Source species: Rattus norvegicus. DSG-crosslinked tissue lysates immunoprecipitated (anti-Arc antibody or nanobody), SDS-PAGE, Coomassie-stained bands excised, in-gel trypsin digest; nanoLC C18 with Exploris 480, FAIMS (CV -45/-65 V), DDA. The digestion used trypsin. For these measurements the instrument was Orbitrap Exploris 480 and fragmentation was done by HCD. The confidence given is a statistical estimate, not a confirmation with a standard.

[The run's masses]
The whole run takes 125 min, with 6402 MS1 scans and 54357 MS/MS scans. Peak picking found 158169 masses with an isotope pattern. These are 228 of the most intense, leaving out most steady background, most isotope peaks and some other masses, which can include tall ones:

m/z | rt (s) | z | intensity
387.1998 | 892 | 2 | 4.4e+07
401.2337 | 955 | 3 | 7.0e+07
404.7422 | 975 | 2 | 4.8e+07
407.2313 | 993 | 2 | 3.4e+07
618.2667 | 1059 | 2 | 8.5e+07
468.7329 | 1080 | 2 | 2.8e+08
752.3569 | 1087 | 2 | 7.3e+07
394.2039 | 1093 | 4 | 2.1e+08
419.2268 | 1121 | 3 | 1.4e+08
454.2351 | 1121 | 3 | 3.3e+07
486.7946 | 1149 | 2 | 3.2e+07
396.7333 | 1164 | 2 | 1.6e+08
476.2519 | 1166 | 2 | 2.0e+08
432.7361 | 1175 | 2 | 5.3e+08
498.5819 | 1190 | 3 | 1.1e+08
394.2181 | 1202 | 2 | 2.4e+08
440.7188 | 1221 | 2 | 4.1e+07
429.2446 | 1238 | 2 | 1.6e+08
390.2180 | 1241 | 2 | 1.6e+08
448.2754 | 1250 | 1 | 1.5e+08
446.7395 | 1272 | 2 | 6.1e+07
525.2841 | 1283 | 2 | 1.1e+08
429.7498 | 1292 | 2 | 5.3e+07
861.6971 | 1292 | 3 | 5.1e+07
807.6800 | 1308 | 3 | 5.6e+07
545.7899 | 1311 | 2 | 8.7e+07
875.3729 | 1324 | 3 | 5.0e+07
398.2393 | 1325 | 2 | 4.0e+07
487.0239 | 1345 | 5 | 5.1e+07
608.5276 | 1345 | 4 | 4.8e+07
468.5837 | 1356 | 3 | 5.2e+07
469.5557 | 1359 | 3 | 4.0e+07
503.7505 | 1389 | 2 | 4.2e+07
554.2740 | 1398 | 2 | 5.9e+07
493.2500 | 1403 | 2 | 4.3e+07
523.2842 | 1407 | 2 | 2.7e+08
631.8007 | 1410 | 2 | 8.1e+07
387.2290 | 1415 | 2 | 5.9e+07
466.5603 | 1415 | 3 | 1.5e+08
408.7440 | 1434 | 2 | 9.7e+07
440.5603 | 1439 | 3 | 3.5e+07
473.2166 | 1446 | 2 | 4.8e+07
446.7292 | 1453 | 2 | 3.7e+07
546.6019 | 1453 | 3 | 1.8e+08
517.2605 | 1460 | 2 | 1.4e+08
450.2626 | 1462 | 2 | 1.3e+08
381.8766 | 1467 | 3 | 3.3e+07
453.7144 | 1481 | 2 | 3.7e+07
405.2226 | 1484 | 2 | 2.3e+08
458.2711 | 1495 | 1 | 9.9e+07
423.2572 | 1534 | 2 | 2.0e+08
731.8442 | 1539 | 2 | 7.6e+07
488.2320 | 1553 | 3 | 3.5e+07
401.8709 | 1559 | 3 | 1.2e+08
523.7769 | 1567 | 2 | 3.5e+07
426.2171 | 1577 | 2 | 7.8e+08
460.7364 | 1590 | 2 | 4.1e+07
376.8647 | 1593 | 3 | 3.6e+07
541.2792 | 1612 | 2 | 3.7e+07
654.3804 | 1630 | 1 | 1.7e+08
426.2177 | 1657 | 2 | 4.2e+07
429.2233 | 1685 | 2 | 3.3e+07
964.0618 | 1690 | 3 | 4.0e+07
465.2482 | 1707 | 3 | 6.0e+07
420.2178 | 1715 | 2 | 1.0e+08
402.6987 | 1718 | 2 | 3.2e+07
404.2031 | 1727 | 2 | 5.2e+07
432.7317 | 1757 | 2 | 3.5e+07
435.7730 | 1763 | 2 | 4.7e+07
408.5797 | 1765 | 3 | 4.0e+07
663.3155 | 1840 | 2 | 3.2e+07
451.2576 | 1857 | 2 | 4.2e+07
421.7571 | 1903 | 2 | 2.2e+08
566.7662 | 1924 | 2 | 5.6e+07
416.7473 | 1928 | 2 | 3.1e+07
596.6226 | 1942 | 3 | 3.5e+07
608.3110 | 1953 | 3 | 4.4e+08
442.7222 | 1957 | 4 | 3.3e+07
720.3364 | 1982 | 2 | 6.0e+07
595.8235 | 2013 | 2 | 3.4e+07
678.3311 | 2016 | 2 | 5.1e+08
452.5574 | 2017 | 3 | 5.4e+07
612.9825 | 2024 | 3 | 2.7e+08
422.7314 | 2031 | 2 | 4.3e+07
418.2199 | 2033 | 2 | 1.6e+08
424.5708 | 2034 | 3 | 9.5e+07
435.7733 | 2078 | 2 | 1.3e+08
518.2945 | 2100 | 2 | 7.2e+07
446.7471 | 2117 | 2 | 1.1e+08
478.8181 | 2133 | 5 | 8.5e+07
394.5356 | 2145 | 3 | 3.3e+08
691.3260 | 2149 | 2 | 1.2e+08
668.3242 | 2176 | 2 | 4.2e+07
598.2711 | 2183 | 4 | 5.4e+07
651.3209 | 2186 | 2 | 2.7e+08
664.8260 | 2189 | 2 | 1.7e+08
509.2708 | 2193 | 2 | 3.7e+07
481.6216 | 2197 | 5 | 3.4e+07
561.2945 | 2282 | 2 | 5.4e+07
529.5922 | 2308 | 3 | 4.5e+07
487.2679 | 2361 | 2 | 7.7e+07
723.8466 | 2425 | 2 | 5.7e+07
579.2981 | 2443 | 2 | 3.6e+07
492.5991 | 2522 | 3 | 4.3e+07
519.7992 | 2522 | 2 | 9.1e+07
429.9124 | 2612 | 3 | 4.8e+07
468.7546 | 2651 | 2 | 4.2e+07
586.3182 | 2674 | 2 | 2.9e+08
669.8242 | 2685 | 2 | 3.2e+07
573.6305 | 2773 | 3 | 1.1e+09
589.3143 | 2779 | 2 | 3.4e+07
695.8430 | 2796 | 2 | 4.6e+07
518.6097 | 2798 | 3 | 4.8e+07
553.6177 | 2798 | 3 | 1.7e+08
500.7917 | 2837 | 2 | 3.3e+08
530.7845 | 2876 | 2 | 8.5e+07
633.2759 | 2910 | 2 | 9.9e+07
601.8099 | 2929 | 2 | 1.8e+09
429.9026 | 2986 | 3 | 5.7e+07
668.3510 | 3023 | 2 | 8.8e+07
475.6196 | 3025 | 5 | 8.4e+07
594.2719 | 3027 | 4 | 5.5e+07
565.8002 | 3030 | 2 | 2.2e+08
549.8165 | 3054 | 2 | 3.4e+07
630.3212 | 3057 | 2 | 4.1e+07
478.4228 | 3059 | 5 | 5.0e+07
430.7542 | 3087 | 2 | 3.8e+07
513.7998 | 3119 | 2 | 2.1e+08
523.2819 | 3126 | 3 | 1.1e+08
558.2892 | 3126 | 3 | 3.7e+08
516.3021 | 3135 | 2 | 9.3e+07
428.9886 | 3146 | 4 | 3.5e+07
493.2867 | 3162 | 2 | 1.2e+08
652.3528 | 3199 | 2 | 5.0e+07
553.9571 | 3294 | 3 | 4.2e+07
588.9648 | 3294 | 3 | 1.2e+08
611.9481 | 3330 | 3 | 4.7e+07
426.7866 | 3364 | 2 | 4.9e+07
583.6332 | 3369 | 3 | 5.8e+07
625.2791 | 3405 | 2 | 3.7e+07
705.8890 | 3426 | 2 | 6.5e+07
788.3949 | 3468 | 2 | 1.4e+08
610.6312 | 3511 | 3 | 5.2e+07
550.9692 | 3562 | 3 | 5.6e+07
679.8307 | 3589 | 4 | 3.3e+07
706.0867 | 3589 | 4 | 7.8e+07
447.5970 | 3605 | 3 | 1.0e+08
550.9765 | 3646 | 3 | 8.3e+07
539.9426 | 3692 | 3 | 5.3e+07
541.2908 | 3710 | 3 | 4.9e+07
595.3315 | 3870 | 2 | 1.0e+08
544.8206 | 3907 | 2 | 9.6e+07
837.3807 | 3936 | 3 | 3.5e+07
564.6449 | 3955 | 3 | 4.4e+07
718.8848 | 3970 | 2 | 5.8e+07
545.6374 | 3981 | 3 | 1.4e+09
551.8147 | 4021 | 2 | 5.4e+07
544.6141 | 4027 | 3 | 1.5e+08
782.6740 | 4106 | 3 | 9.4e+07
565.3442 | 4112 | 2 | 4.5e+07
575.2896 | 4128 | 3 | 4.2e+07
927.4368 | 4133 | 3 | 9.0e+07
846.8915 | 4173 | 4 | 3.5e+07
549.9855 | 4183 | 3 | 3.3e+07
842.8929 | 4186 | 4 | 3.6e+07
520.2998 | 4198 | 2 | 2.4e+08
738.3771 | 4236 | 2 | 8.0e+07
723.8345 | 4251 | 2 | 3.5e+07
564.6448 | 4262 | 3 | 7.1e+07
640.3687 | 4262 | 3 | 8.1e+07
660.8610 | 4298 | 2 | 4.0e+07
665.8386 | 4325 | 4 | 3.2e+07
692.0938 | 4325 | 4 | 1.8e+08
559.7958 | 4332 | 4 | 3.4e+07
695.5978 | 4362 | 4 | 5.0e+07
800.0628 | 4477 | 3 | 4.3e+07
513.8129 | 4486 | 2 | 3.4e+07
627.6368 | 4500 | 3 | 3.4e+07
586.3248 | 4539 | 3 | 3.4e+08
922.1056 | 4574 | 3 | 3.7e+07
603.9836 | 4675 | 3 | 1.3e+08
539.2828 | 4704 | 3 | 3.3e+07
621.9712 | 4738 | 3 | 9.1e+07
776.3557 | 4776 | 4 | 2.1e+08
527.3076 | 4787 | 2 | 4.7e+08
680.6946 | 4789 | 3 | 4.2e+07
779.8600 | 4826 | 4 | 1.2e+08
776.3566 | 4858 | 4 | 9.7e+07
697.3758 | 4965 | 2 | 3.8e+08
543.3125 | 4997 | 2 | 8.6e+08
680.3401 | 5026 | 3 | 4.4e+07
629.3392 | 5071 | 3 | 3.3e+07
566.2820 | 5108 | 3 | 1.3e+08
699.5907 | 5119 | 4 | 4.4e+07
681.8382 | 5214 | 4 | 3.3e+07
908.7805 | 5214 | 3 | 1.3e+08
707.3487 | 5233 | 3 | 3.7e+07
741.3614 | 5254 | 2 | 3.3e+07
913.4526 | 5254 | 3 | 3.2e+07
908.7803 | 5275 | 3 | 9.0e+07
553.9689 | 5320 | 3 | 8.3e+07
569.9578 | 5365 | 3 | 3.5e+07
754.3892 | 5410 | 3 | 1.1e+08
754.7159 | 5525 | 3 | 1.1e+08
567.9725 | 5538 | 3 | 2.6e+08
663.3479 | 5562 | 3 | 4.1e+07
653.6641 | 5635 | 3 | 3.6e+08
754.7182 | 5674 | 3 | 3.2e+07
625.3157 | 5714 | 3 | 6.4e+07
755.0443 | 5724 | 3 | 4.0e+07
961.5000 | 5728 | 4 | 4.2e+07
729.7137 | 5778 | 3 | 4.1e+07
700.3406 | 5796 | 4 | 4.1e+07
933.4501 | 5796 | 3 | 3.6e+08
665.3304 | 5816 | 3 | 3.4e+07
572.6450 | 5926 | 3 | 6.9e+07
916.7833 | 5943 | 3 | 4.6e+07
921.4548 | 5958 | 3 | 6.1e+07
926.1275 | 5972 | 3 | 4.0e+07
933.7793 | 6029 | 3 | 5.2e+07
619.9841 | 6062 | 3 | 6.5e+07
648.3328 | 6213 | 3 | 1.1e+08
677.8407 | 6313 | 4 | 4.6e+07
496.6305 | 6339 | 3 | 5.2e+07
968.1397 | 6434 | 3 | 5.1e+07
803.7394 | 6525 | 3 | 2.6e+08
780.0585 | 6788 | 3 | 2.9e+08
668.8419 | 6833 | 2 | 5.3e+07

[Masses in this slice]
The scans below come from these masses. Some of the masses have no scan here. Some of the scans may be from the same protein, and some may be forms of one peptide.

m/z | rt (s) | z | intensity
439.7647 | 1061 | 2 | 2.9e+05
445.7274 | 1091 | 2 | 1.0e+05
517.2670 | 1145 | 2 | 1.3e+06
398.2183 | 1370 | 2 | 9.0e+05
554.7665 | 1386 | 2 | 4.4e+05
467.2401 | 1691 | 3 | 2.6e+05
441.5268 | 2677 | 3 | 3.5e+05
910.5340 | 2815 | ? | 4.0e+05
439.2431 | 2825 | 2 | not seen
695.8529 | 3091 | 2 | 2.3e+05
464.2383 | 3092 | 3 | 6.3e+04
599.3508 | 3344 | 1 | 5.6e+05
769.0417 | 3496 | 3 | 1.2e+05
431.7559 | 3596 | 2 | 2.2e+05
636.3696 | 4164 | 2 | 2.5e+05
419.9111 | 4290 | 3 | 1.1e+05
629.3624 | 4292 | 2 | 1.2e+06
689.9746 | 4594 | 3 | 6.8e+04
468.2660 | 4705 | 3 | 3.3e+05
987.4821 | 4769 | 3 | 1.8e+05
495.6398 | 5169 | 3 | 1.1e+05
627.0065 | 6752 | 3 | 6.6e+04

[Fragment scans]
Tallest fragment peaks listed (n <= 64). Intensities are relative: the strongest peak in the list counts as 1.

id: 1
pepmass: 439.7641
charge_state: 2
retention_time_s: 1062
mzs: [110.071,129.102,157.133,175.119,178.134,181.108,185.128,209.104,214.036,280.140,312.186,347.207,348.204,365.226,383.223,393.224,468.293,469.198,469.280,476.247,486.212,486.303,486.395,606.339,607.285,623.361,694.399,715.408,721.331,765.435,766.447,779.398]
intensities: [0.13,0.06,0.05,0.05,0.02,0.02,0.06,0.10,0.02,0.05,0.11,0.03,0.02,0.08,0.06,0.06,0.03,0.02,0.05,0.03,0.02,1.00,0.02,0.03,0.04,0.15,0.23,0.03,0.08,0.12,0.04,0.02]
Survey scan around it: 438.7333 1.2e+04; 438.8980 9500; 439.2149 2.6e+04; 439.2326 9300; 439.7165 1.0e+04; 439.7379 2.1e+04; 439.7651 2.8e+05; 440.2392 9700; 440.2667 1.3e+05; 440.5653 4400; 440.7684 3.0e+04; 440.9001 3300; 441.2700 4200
Leading candidate: LAAHPTLR (confidence 99%)
Source protein: Sorting nexin (Snx32, F1LU14)
Matched peaks: y1 175.119 | y4 486.303 | y5 623.361 | y5++ 312.186 | y6 694.399 | y7 765.435 | y7++ 383.223 | b2 185.128 | b4 393.224 | y4-H2O 468.293 | y4-NH3 469.280 | y5-NH3 606.339 | a2 157.133 | a4 365.226 | int. AH-CO 181.108 | int. AH 209.104 | int. AAH 280.140 | Imm-H 110.071

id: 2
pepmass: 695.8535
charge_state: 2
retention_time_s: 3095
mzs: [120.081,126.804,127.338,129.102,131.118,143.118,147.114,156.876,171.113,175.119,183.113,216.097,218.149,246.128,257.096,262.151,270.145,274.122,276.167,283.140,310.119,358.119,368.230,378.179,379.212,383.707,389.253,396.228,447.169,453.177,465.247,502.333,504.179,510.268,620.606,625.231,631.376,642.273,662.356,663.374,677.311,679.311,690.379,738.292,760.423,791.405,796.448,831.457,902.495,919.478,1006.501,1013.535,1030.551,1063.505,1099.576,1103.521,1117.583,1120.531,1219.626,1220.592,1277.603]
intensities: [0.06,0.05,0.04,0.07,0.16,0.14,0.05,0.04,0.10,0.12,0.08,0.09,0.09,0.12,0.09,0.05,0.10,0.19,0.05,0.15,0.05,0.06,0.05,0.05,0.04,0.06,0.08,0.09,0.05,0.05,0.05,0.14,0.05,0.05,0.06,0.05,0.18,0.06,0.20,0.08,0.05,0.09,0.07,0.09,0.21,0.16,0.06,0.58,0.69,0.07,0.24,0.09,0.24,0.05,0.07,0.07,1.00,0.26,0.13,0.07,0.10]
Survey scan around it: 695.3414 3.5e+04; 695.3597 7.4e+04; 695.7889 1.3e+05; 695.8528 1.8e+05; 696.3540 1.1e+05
Leading candidate: LC(+57.02)SQAAEELITR (confidence 99%)
Source protein: Diacylglycerol kinase (Dgkh, D3ZSZ6)
Matched peaks: y1 175.119 | y2 276.167 | y3 389.253 | y4 502.333 | y5 631.376 | y6 760.423 | y7 831.457 | y8 902.495 | y9 1030.551 | y10 1117.583 | y11 1277.603 | b2 274.122 | y9-NH3 1013.535 | y10-H2O 1099.576 | a2 246.128 | int. SQ 216.097 | int. C(+57.02)SQA 447.169

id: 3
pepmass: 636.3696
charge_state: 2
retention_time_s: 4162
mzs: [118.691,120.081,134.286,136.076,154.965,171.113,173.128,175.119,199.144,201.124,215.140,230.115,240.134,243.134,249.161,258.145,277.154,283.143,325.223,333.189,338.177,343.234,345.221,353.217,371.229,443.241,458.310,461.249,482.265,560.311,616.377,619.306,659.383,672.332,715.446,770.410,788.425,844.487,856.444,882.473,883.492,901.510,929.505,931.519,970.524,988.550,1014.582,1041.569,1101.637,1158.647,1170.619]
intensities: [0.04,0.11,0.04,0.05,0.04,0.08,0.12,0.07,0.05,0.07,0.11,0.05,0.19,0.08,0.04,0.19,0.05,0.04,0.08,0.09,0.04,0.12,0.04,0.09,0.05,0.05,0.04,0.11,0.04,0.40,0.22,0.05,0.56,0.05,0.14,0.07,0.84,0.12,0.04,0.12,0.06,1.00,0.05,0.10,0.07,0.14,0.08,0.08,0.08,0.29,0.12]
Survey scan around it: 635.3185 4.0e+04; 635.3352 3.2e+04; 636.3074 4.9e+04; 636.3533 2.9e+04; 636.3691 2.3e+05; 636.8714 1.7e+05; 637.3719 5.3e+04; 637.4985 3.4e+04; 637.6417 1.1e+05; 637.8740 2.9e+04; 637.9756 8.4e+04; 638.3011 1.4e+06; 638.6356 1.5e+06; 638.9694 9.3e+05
Leading candidate: unassigned

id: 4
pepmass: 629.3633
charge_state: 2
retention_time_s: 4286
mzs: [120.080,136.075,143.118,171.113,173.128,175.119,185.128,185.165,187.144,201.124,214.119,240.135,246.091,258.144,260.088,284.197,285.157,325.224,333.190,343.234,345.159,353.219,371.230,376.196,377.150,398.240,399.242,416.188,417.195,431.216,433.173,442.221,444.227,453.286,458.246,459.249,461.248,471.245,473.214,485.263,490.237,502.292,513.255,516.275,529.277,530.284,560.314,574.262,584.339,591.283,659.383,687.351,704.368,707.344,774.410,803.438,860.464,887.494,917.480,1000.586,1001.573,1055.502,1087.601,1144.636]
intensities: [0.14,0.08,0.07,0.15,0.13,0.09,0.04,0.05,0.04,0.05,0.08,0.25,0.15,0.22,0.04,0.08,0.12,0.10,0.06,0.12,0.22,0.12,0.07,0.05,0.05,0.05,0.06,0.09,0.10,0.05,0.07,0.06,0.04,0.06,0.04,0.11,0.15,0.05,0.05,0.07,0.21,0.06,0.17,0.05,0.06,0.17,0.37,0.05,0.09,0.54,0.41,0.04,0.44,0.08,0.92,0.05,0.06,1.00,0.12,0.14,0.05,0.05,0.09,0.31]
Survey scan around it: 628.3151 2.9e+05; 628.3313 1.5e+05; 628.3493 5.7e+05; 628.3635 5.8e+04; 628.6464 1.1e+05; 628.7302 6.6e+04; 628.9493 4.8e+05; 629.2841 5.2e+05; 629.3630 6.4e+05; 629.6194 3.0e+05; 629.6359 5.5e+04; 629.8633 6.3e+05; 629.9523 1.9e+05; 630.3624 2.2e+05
Leading candidate: IGSILDVVQTGR (confidence 99%)
Source protein: Protein associated with LIN7 2, MAGUK p55 family member (Pals2, B5DFE0)
Matched peaks: y1 175.119 | y3 333.190 | y4 461.248 | y5 560.314 | y6 659.383 | y7 774.410 | y8 887.494 | y9 1000.586 | y10 1087.601 | y11 1144.636 | b2 171.113 | b3 258.144 | b4 371.230 | y4-NH3 444.227 | b3-H2O 240.135 | b4-H2O 353.219 | a2 143.118 | a4 343.234 | int. SI-CO 173.128 | int. SI 201.124

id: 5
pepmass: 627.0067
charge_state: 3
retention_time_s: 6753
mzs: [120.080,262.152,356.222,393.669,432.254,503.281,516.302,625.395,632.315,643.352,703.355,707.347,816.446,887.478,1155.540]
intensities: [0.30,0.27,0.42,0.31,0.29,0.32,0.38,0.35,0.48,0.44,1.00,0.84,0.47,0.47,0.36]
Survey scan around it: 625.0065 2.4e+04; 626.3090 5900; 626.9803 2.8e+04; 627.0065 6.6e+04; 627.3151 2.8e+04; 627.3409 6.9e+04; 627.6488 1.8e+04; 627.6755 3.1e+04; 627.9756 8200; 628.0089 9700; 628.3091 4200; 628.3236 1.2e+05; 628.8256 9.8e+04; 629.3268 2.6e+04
Leading candidate: ILEVVAVFDSVQM(+15.99)AVSR (confidence 90%)
Source protein: Diacylglycerol kinase (Dgkh, D3ZSZ6)
Matched peaks: y2 262.152 | y4 432.254 | y6 707.347 | y10 1155.540 | b3 356.222 | b6 625.395 | y6-CH4SO 643.352 | Imm-F 120.080

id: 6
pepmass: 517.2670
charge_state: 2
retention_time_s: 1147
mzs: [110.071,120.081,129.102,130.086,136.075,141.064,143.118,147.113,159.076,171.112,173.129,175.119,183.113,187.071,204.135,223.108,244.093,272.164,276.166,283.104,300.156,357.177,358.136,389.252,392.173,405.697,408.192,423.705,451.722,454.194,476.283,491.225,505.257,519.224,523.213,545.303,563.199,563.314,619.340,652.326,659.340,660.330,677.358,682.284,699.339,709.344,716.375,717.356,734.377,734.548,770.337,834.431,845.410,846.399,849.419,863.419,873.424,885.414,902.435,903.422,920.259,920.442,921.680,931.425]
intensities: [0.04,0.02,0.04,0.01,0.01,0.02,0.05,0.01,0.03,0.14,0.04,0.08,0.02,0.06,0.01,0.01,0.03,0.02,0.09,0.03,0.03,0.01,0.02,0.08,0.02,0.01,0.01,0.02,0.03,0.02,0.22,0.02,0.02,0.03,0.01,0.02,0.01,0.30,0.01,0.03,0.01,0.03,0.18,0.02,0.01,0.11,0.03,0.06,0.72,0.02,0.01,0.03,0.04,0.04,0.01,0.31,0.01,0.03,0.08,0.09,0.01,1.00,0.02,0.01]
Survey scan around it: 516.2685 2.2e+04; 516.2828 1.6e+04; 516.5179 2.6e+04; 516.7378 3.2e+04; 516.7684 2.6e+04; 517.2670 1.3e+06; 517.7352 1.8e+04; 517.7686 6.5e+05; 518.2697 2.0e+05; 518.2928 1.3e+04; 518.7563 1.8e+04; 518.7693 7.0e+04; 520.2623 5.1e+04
Leading candidate: LGEGNSSITR (confidence 99%)
Source protein: Sorting nexin (Snx32, F1LU14)
Matched peaks: y1 175.119 | y2 276.166 | y3 389.252 | y4 476.283 | y5 563.314 | y6 677.358 | y7 734.377 | y8 863.419 | y9 920.442 | b2 171.112 | b3 300.156 | b4 357.177 | y5-H2O 545.303 | y6-H2O 659.340 | y6-NH3 660.330 | y7-H2O 716.375 | y7-NH3 717.356 | y8-H2O 845.410 | y8-NH3 846.399 | y8-NH3++ 423.705 | y9-H2O 902.435 | y9-NH3 903.422 | y9-H2O++ 451.722 | b5-NH3 454.194 | a2 143.118 | int. GEG 244.093 | int. GEGN 358.136
Likely interfering peptide: GEHGFIGC(+57.02)R (2+, m/z 516.74): b2 187.071 | y3 392.173 | y4 505.257 | y5 652.326 | y6 709.344

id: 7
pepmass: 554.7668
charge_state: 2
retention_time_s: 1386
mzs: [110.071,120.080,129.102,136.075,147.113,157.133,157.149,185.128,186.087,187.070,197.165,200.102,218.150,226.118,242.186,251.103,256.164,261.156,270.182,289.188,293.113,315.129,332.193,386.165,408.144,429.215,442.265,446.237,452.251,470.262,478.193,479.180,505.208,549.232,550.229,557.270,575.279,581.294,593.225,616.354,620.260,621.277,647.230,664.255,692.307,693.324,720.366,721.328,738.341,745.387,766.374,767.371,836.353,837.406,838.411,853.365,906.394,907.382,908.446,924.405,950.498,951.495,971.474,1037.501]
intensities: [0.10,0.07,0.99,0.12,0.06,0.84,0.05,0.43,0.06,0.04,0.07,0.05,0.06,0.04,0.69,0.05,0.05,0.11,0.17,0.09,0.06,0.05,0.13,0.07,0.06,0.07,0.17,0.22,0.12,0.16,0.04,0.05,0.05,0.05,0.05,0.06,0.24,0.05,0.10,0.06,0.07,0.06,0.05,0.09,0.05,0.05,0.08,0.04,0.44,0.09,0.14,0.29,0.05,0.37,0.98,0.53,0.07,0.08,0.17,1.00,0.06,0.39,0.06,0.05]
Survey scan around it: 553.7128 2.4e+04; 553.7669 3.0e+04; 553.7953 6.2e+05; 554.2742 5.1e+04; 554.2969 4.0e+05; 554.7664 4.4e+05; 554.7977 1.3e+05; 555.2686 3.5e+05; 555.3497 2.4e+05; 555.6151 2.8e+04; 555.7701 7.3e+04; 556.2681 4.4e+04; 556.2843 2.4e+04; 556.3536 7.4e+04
Leading candidate: ALADYENANK (confidence 99%)
Source protein: Sorting nexin (Snx32, F1LU14)
Matched peaks: y1 147.113 | y2 261.156 | y3 332.193 | y4 446.237 | y5 575.279 | y6 738.341 | y7 853.365 | y8 924.405 | y9 1037.501 | b2 185.128 | b3 256.164 | y1-H2O 129.102 | y5-H2O 557.270 | y8-H2O 906.394 | y8-NH3 907.382 | a2 157.133 | int. NA 186.087 | int. AD 187.070 | int. YE 293.113 | int. ENA 315.129 | int. YENA 478.193 | int. ADYE 479.180 | Imm-Y 136.075

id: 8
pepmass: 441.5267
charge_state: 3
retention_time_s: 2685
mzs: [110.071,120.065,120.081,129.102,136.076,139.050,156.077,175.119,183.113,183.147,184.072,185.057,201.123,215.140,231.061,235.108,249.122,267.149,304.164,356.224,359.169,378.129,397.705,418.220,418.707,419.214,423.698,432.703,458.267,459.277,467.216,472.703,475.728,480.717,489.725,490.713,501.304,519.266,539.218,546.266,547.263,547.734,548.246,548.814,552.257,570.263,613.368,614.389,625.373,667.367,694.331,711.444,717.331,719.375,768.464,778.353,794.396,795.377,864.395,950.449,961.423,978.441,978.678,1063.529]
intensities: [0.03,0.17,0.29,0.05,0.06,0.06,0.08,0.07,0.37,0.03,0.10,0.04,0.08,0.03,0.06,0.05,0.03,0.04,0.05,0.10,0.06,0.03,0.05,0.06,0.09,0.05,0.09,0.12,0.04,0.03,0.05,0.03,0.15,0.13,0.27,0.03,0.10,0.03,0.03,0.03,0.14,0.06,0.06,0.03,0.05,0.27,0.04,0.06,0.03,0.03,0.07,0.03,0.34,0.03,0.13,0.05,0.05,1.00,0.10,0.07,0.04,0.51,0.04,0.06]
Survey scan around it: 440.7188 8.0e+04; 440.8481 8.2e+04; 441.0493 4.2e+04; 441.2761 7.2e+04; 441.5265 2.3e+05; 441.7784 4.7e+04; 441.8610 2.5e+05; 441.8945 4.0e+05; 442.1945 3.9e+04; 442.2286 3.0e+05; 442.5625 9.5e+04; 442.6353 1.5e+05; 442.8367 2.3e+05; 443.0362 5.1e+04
Leading candidate: EVDDFFEHER (confidence 99%)
Source protein: Sorting nexin (Snx32, F1LU14)
Matched peaks: y1 175.119 | y2 304.164 | y4 570.263 | y5 717.331 | y5++ 359.169 | y6 864.395 | y6++ 432.703 | y8++ 547.734 | y4-H2O 552.257 | y6-H2O++ 423.698 | y7-H2O 961.423 | y8-NH3++ 539.218 | a2 201.123 | int. DDF 378.129 | Imm-H 110.071 | Imm-F 120.081

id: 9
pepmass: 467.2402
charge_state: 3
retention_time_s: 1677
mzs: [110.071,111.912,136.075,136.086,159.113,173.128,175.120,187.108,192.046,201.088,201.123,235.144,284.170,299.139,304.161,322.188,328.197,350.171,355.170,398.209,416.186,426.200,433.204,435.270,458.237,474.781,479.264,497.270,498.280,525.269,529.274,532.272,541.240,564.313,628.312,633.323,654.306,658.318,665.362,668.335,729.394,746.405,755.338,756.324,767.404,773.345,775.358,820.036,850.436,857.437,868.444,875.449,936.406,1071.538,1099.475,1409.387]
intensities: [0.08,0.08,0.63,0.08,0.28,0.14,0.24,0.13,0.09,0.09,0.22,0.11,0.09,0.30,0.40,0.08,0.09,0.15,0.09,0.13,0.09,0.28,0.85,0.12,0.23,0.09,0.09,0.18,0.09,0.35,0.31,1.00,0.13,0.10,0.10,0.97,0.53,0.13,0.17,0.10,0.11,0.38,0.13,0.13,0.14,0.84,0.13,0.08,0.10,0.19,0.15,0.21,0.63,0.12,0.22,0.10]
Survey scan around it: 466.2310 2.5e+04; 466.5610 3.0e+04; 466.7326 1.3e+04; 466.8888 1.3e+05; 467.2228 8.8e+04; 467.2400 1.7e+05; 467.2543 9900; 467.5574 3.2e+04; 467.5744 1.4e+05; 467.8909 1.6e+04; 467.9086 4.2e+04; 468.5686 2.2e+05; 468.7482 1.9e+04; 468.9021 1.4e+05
Leading candidate: unknown

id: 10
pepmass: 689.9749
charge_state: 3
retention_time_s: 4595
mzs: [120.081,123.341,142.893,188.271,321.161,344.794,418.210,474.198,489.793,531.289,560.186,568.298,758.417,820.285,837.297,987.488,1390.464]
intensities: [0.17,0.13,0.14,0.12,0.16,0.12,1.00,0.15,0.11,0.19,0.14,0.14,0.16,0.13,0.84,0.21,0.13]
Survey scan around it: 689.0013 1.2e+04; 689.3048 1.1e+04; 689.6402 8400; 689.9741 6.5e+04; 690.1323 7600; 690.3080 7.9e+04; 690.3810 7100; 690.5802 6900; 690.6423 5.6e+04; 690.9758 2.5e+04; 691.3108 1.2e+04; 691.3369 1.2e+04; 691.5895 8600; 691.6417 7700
Leading candidate: C(+57.02)HFDYNPFNDNLIPC(+71.04)K (confidence 40%)
Source protein: Protein associated with LIN7 2, MAGUK p55 family member (Pals2, B5DFE0), if the peptide is right
Matched peaks: y2 321.161 | y3 418.210 | y4 531.289 | y6 758.417 | y8 987.488 | b4 560.186 | b6 837.297 | b6-NH3 820.285 | int. PFND 474.198 | Imm-F 120.081

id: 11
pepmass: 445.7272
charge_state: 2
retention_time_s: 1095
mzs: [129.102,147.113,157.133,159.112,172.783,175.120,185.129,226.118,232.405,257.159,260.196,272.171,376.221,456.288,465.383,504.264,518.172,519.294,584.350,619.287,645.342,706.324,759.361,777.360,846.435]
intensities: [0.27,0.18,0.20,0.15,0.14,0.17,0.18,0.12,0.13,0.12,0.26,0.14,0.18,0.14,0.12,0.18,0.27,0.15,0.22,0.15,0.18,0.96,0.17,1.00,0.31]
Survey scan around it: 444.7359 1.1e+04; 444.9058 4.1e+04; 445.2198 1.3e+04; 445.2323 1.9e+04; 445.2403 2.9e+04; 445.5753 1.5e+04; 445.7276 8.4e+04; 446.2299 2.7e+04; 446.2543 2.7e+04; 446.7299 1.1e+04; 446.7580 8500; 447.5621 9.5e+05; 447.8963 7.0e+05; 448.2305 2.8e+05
Leading candidate: IASDEDLK (confidence 99%)
Source protein: Sorting nexin (Snx32, F1LU14)
Matched peaks: y1 147.113 | y2 260.196 | y4 504.264 | y5 619.287 | y6 706.324 | y7 777.360 | b2 185.129 | y1-H2O 129.102 | a2 157.133

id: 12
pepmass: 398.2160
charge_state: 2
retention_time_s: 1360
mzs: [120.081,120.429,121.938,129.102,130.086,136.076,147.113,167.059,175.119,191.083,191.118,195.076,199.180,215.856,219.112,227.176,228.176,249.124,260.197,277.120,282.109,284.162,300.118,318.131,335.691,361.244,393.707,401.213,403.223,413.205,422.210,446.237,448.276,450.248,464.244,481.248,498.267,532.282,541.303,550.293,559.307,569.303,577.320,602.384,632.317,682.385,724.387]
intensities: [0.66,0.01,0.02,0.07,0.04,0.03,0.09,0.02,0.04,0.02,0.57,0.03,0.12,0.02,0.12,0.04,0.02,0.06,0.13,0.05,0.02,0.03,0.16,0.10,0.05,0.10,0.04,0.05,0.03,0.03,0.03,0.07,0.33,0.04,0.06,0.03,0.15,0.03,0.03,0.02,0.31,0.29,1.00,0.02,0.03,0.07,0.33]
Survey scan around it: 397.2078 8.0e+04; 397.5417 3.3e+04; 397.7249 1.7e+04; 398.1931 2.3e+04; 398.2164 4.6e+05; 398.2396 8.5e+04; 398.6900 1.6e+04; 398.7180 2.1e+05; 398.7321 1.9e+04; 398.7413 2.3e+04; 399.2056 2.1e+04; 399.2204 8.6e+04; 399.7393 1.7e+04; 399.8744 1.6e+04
Leading candidate: AFESTLK (confidence 99%)
Source protein: Diacylglycerol kinase (Dgkh, D3ZSZ6)
Matched peaks: y1 147.113 | y2 260.197 | y3 361.244 | y4 448.276 | y5 577.320 | y6 724.387 | b2 219.112 | y1-H2O 129.102 | y1-NH3 130.086 | y5-H2O 559.307 | a2 191.118 | int. FE-CO 249.124 | int. FE 277.120 | int. EST-H2O 300.118 | int. EST 318.131 | Imm-F 120.081
Likely interfering peptide: IIAPPER (2+, m/z 398.24): y1 175.119 | b2 227.176 | y3 401.213 | y4 498.267 | y5 569.303 | y6 682.385

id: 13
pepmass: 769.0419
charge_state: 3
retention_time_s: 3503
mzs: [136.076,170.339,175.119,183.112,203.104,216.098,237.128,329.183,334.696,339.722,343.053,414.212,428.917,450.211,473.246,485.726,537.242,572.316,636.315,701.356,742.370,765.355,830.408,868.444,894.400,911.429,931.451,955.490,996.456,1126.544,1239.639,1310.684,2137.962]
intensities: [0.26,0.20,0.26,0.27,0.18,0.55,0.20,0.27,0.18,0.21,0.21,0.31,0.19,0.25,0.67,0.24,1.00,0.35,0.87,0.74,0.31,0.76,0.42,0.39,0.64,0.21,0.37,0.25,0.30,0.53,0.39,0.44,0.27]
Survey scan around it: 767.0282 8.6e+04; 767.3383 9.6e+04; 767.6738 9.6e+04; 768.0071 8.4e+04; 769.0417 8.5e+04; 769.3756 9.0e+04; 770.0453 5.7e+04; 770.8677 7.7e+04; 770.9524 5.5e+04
Leading candidate: TNLYIHPTADLATEEVSQM(+15.99)R (confidence 99%)
Source protein: Diacylglycerol kinase (Dgkh, D3ZSZ6)
Matched peaks: y1 175.119 | y3 450.211 | y4 537.242 | y5 636.315 | y6 765.355 | y7 894.400 | b2 216.098 | b3 329.183 | b10 1126.544 | b11 1239.639 | b12 1310.684 | y4-CH4SO 473.246 | y5-CH4SO 572.316 | y6-CH4SO 701.356 | y7-CH4SO 830.408 | y8-CH4SO 931.451 | int. YIH 414.212 | Imm-Y 136.076

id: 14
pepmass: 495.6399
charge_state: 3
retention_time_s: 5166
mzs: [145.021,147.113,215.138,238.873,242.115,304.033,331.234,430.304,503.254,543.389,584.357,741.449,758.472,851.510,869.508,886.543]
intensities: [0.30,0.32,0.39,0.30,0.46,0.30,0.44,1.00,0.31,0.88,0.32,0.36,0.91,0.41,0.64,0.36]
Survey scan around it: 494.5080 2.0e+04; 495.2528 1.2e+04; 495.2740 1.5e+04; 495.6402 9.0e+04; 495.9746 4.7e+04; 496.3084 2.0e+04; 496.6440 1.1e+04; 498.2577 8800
Leading candidate: ASTLLLQNTLVALK (confidence 90%)
Source protein: Sorting nexin (Snx32, F1LU14)
Matched peaks: y1 147.113 | y3 331.234 | y4 430.304 | y5 543.389 | y7 758.472 | y8 886.543 | y7-NH3 741.449 | y8-NH3 869.508 | b3-H2O 242.115 | int. TL 215.138

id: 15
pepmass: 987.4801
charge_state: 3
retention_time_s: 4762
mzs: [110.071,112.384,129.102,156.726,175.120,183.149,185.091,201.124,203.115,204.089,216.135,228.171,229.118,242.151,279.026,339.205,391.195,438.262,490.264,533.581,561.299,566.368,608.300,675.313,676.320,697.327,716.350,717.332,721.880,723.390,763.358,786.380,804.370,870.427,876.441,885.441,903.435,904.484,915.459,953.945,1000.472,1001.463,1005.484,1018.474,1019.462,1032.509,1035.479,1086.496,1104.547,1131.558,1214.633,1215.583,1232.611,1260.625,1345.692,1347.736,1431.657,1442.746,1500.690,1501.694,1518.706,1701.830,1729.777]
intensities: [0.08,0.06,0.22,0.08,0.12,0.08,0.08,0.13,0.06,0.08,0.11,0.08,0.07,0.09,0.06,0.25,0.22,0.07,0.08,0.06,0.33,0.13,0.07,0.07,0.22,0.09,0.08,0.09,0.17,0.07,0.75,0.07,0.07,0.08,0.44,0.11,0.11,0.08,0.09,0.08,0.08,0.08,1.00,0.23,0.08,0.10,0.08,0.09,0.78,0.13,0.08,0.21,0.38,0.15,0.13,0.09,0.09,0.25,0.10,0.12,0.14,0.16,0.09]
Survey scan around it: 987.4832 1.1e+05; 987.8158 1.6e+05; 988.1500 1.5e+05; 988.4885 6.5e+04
Leading candidate: ESKPSSTSVDLQGDSPLQVEISDAVSER (confidence 99%)
Source protein: Sorting nexin (Snx32, F1LU14)
Matched peaks: y1 175.120 | y3 391.195 | y4 490.264 | y5 561.299 | y6 676.320 | y7 763.358 | y8 876.441 | y9 1005.484 | y10 1104.547 | y11 1232.611 | y12 1345.692 | y13 1442.746 | y13++ 721.880 | y16 1701.830 | y17++ 915.459 | b7 717.332 | b8 804.370 | b9 903.435 | b10 1018.474 | b11 1131.558 | b14 1431.657 | b15 1518.706 | y11-NH3 1215.583 | y11-NH3++ 608.300 | b9-H2O 885.441 | b10-H2O 1000.472 | b15-H2O 1500.690 | b15-NH3 1501.694 | int. PS 185.091 | int. IS 201.124 | int. SK 216.135 | int. DL 229.118 | int. LQ 242.151 | int. PLQ 339.205

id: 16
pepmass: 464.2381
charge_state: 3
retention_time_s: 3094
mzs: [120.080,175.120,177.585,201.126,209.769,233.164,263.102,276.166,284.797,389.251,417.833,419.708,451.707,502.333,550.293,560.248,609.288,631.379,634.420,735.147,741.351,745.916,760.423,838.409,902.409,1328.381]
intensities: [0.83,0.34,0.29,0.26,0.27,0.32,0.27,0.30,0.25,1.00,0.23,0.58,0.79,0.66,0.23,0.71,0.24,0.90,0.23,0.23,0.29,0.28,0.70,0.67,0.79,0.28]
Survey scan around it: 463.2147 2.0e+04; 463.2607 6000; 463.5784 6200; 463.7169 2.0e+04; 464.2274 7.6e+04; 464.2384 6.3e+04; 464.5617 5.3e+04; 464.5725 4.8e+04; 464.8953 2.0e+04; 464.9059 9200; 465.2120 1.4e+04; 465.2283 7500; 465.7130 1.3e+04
The same neutral mass as scan 2, in a different charge state and at about the same time. Recurring here: that scan's y1, y2, y3, y4, y5 and y6.
Leading candidate: LC(+57.02)SQAAEELITR (confidence 98%)
Source protein: Diacylglycerol kinase (Dgkh, D3ZSZ6)
Matched peaks: y1 175.120 | y2 276.166 | y3 389.251 | y4 502.333 | y5 631.379 | y6 760.423 | b5 560.248 | y10-H2O++ 550.293

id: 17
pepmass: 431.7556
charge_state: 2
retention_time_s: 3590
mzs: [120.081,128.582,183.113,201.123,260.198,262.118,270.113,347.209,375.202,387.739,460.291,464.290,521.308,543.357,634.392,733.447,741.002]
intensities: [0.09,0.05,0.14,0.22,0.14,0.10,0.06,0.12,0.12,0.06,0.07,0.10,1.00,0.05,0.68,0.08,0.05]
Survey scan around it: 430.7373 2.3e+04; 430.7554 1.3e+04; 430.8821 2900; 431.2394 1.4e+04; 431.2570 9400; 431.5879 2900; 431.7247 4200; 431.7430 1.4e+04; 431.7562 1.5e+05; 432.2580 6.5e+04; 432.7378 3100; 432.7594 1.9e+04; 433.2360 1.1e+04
Leading candidate: EVLGGFLK (confidence 99%)
Source protein: Sorting nexin (Snx32, F1LU14)
Matched peaks: y2 260.198 | y4 464.290 | y5 521.308 | y6 634.392 | y7 733.447 | a2 201.123 | int. GGF 262.118 | int. LGGF 375.202 | Imm-F 120.081

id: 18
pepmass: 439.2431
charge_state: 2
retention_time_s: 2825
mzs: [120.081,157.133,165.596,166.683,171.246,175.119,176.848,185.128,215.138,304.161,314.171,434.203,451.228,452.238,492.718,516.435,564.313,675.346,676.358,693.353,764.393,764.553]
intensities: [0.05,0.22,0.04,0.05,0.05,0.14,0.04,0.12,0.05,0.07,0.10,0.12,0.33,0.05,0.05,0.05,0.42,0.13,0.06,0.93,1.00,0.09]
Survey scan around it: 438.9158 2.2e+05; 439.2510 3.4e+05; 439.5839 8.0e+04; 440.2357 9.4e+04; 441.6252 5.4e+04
Leading candidate: LAELFER (confidence 99%)
Source protein: Sorting nexin (Snx32, F1LU14)
Matched peaks: y1 175.119 | y2 304.161 | y3 451.228 | y4 564.313 | y5 693.353 | y6 764.393 | b2 185.128 | b3 314.171 | y3-NH3 434.203 | y5-H2O 675.346 | a2 157.133 | Imm-F 120.081

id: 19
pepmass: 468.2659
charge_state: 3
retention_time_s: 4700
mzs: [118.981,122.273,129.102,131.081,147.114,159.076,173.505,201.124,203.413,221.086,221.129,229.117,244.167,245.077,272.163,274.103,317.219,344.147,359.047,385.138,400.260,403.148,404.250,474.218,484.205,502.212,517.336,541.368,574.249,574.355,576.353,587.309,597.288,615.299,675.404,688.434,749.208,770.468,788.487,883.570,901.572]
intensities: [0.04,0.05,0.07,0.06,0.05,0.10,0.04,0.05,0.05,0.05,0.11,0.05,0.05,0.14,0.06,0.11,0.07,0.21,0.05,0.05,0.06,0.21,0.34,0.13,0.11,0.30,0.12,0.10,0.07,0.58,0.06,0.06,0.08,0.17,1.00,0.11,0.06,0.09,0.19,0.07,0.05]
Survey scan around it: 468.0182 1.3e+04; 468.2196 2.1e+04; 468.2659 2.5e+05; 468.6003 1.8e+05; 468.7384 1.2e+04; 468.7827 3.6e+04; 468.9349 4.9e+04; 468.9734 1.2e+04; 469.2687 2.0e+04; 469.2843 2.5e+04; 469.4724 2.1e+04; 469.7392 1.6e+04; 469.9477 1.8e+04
Leading candidate: SADEVLITGISGLK (confidence 99%)
Source protein: Sorting nexin (Snx32, F1LU14)
Matched peaks: y1 147.114 | y3 317.219 | y4 404.250 | y5 517.336 | y6 574.355 | y7 675.404 | y8 788.487 | y9 901.572 | b2 159.076 | b3 274.103 | b4 403.148 | b5 502.212 | b6 615.299 | y1-H2O 129.102 | y8-H2O 770.468 | y9-H2O 883.570 | b4-H2O 385.138 | b5-H2O 484.205 | b6-H2O 597.288 | a2 131.081 | a5 474.218 | int. IS 201.124 | int. EV 229.117 | int. DE 245.077 | int. ITG 272.163 | int. DEV 344.147

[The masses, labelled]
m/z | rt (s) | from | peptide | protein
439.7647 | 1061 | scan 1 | LAAHPTLR | Snx32
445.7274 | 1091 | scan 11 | IASDEDLK | Snx32
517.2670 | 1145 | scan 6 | LGEGNSSITR | Snx32
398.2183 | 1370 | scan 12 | AFESTLK | Dgkh
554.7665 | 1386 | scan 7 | ALADYENANK | Snx32
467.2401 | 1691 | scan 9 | unassigned | -
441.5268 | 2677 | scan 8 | EVDDFFEHER | Snx32
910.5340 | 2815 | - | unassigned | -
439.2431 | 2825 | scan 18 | LAELFER | Snx32
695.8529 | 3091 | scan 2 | LC(+57.02)SQAAEELITR | Dgkh
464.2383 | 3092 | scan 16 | LC(+57.02)SQAAEELITR | Dgkh
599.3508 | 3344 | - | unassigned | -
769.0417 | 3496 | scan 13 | TNLYIHPTADLATEEVSQM(+15.99)R | Dgkh
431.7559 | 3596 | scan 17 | EVLGGFLK | Snx32
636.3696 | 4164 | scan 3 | unassigned | -
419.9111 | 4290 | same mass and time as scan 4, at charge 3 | IGSILDVVQTGR | Pals2
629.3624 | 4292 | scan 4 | IGSILDVVQTGR | Pals2
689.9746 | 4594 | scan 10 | C(+57.02)HFDYNPFNDNLIPC(+71.04)K (only a guess) | Pals2, if the peptide is right
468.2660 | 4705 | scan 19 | SADEVLITGISGLK | Snx32
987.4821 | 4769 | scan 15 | ESKPSSTSVDLQGDSPLQVEISDAVSER | Snx32
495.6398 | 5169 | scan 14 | ASTLLLQNTLVALK | Snx32
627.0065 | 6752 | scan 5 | ILEVVAVFDSVQM(+15.99)AVSR | Dgkh

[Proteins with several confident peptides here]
- Scans 1, 6, 7, 8, 11, 14, 15, 17, 18 and 19: 10 peptides of Sorting nexin (Snx32, F1LU14). These scans cover residues 18-45, 112-121, 153-160, 184-191, 196-219, 275-281, 289-296, 321-330 and 395-408 of its 411 residues.
- Scans 2, 5, 12, 13 and 16: 4 peptides of Diacylglycerol kinase (Dgkh, D3ZSZ6). These scans cover residues 1063-1079, 1136-1142 and 1159-1190 of its 1404 residues.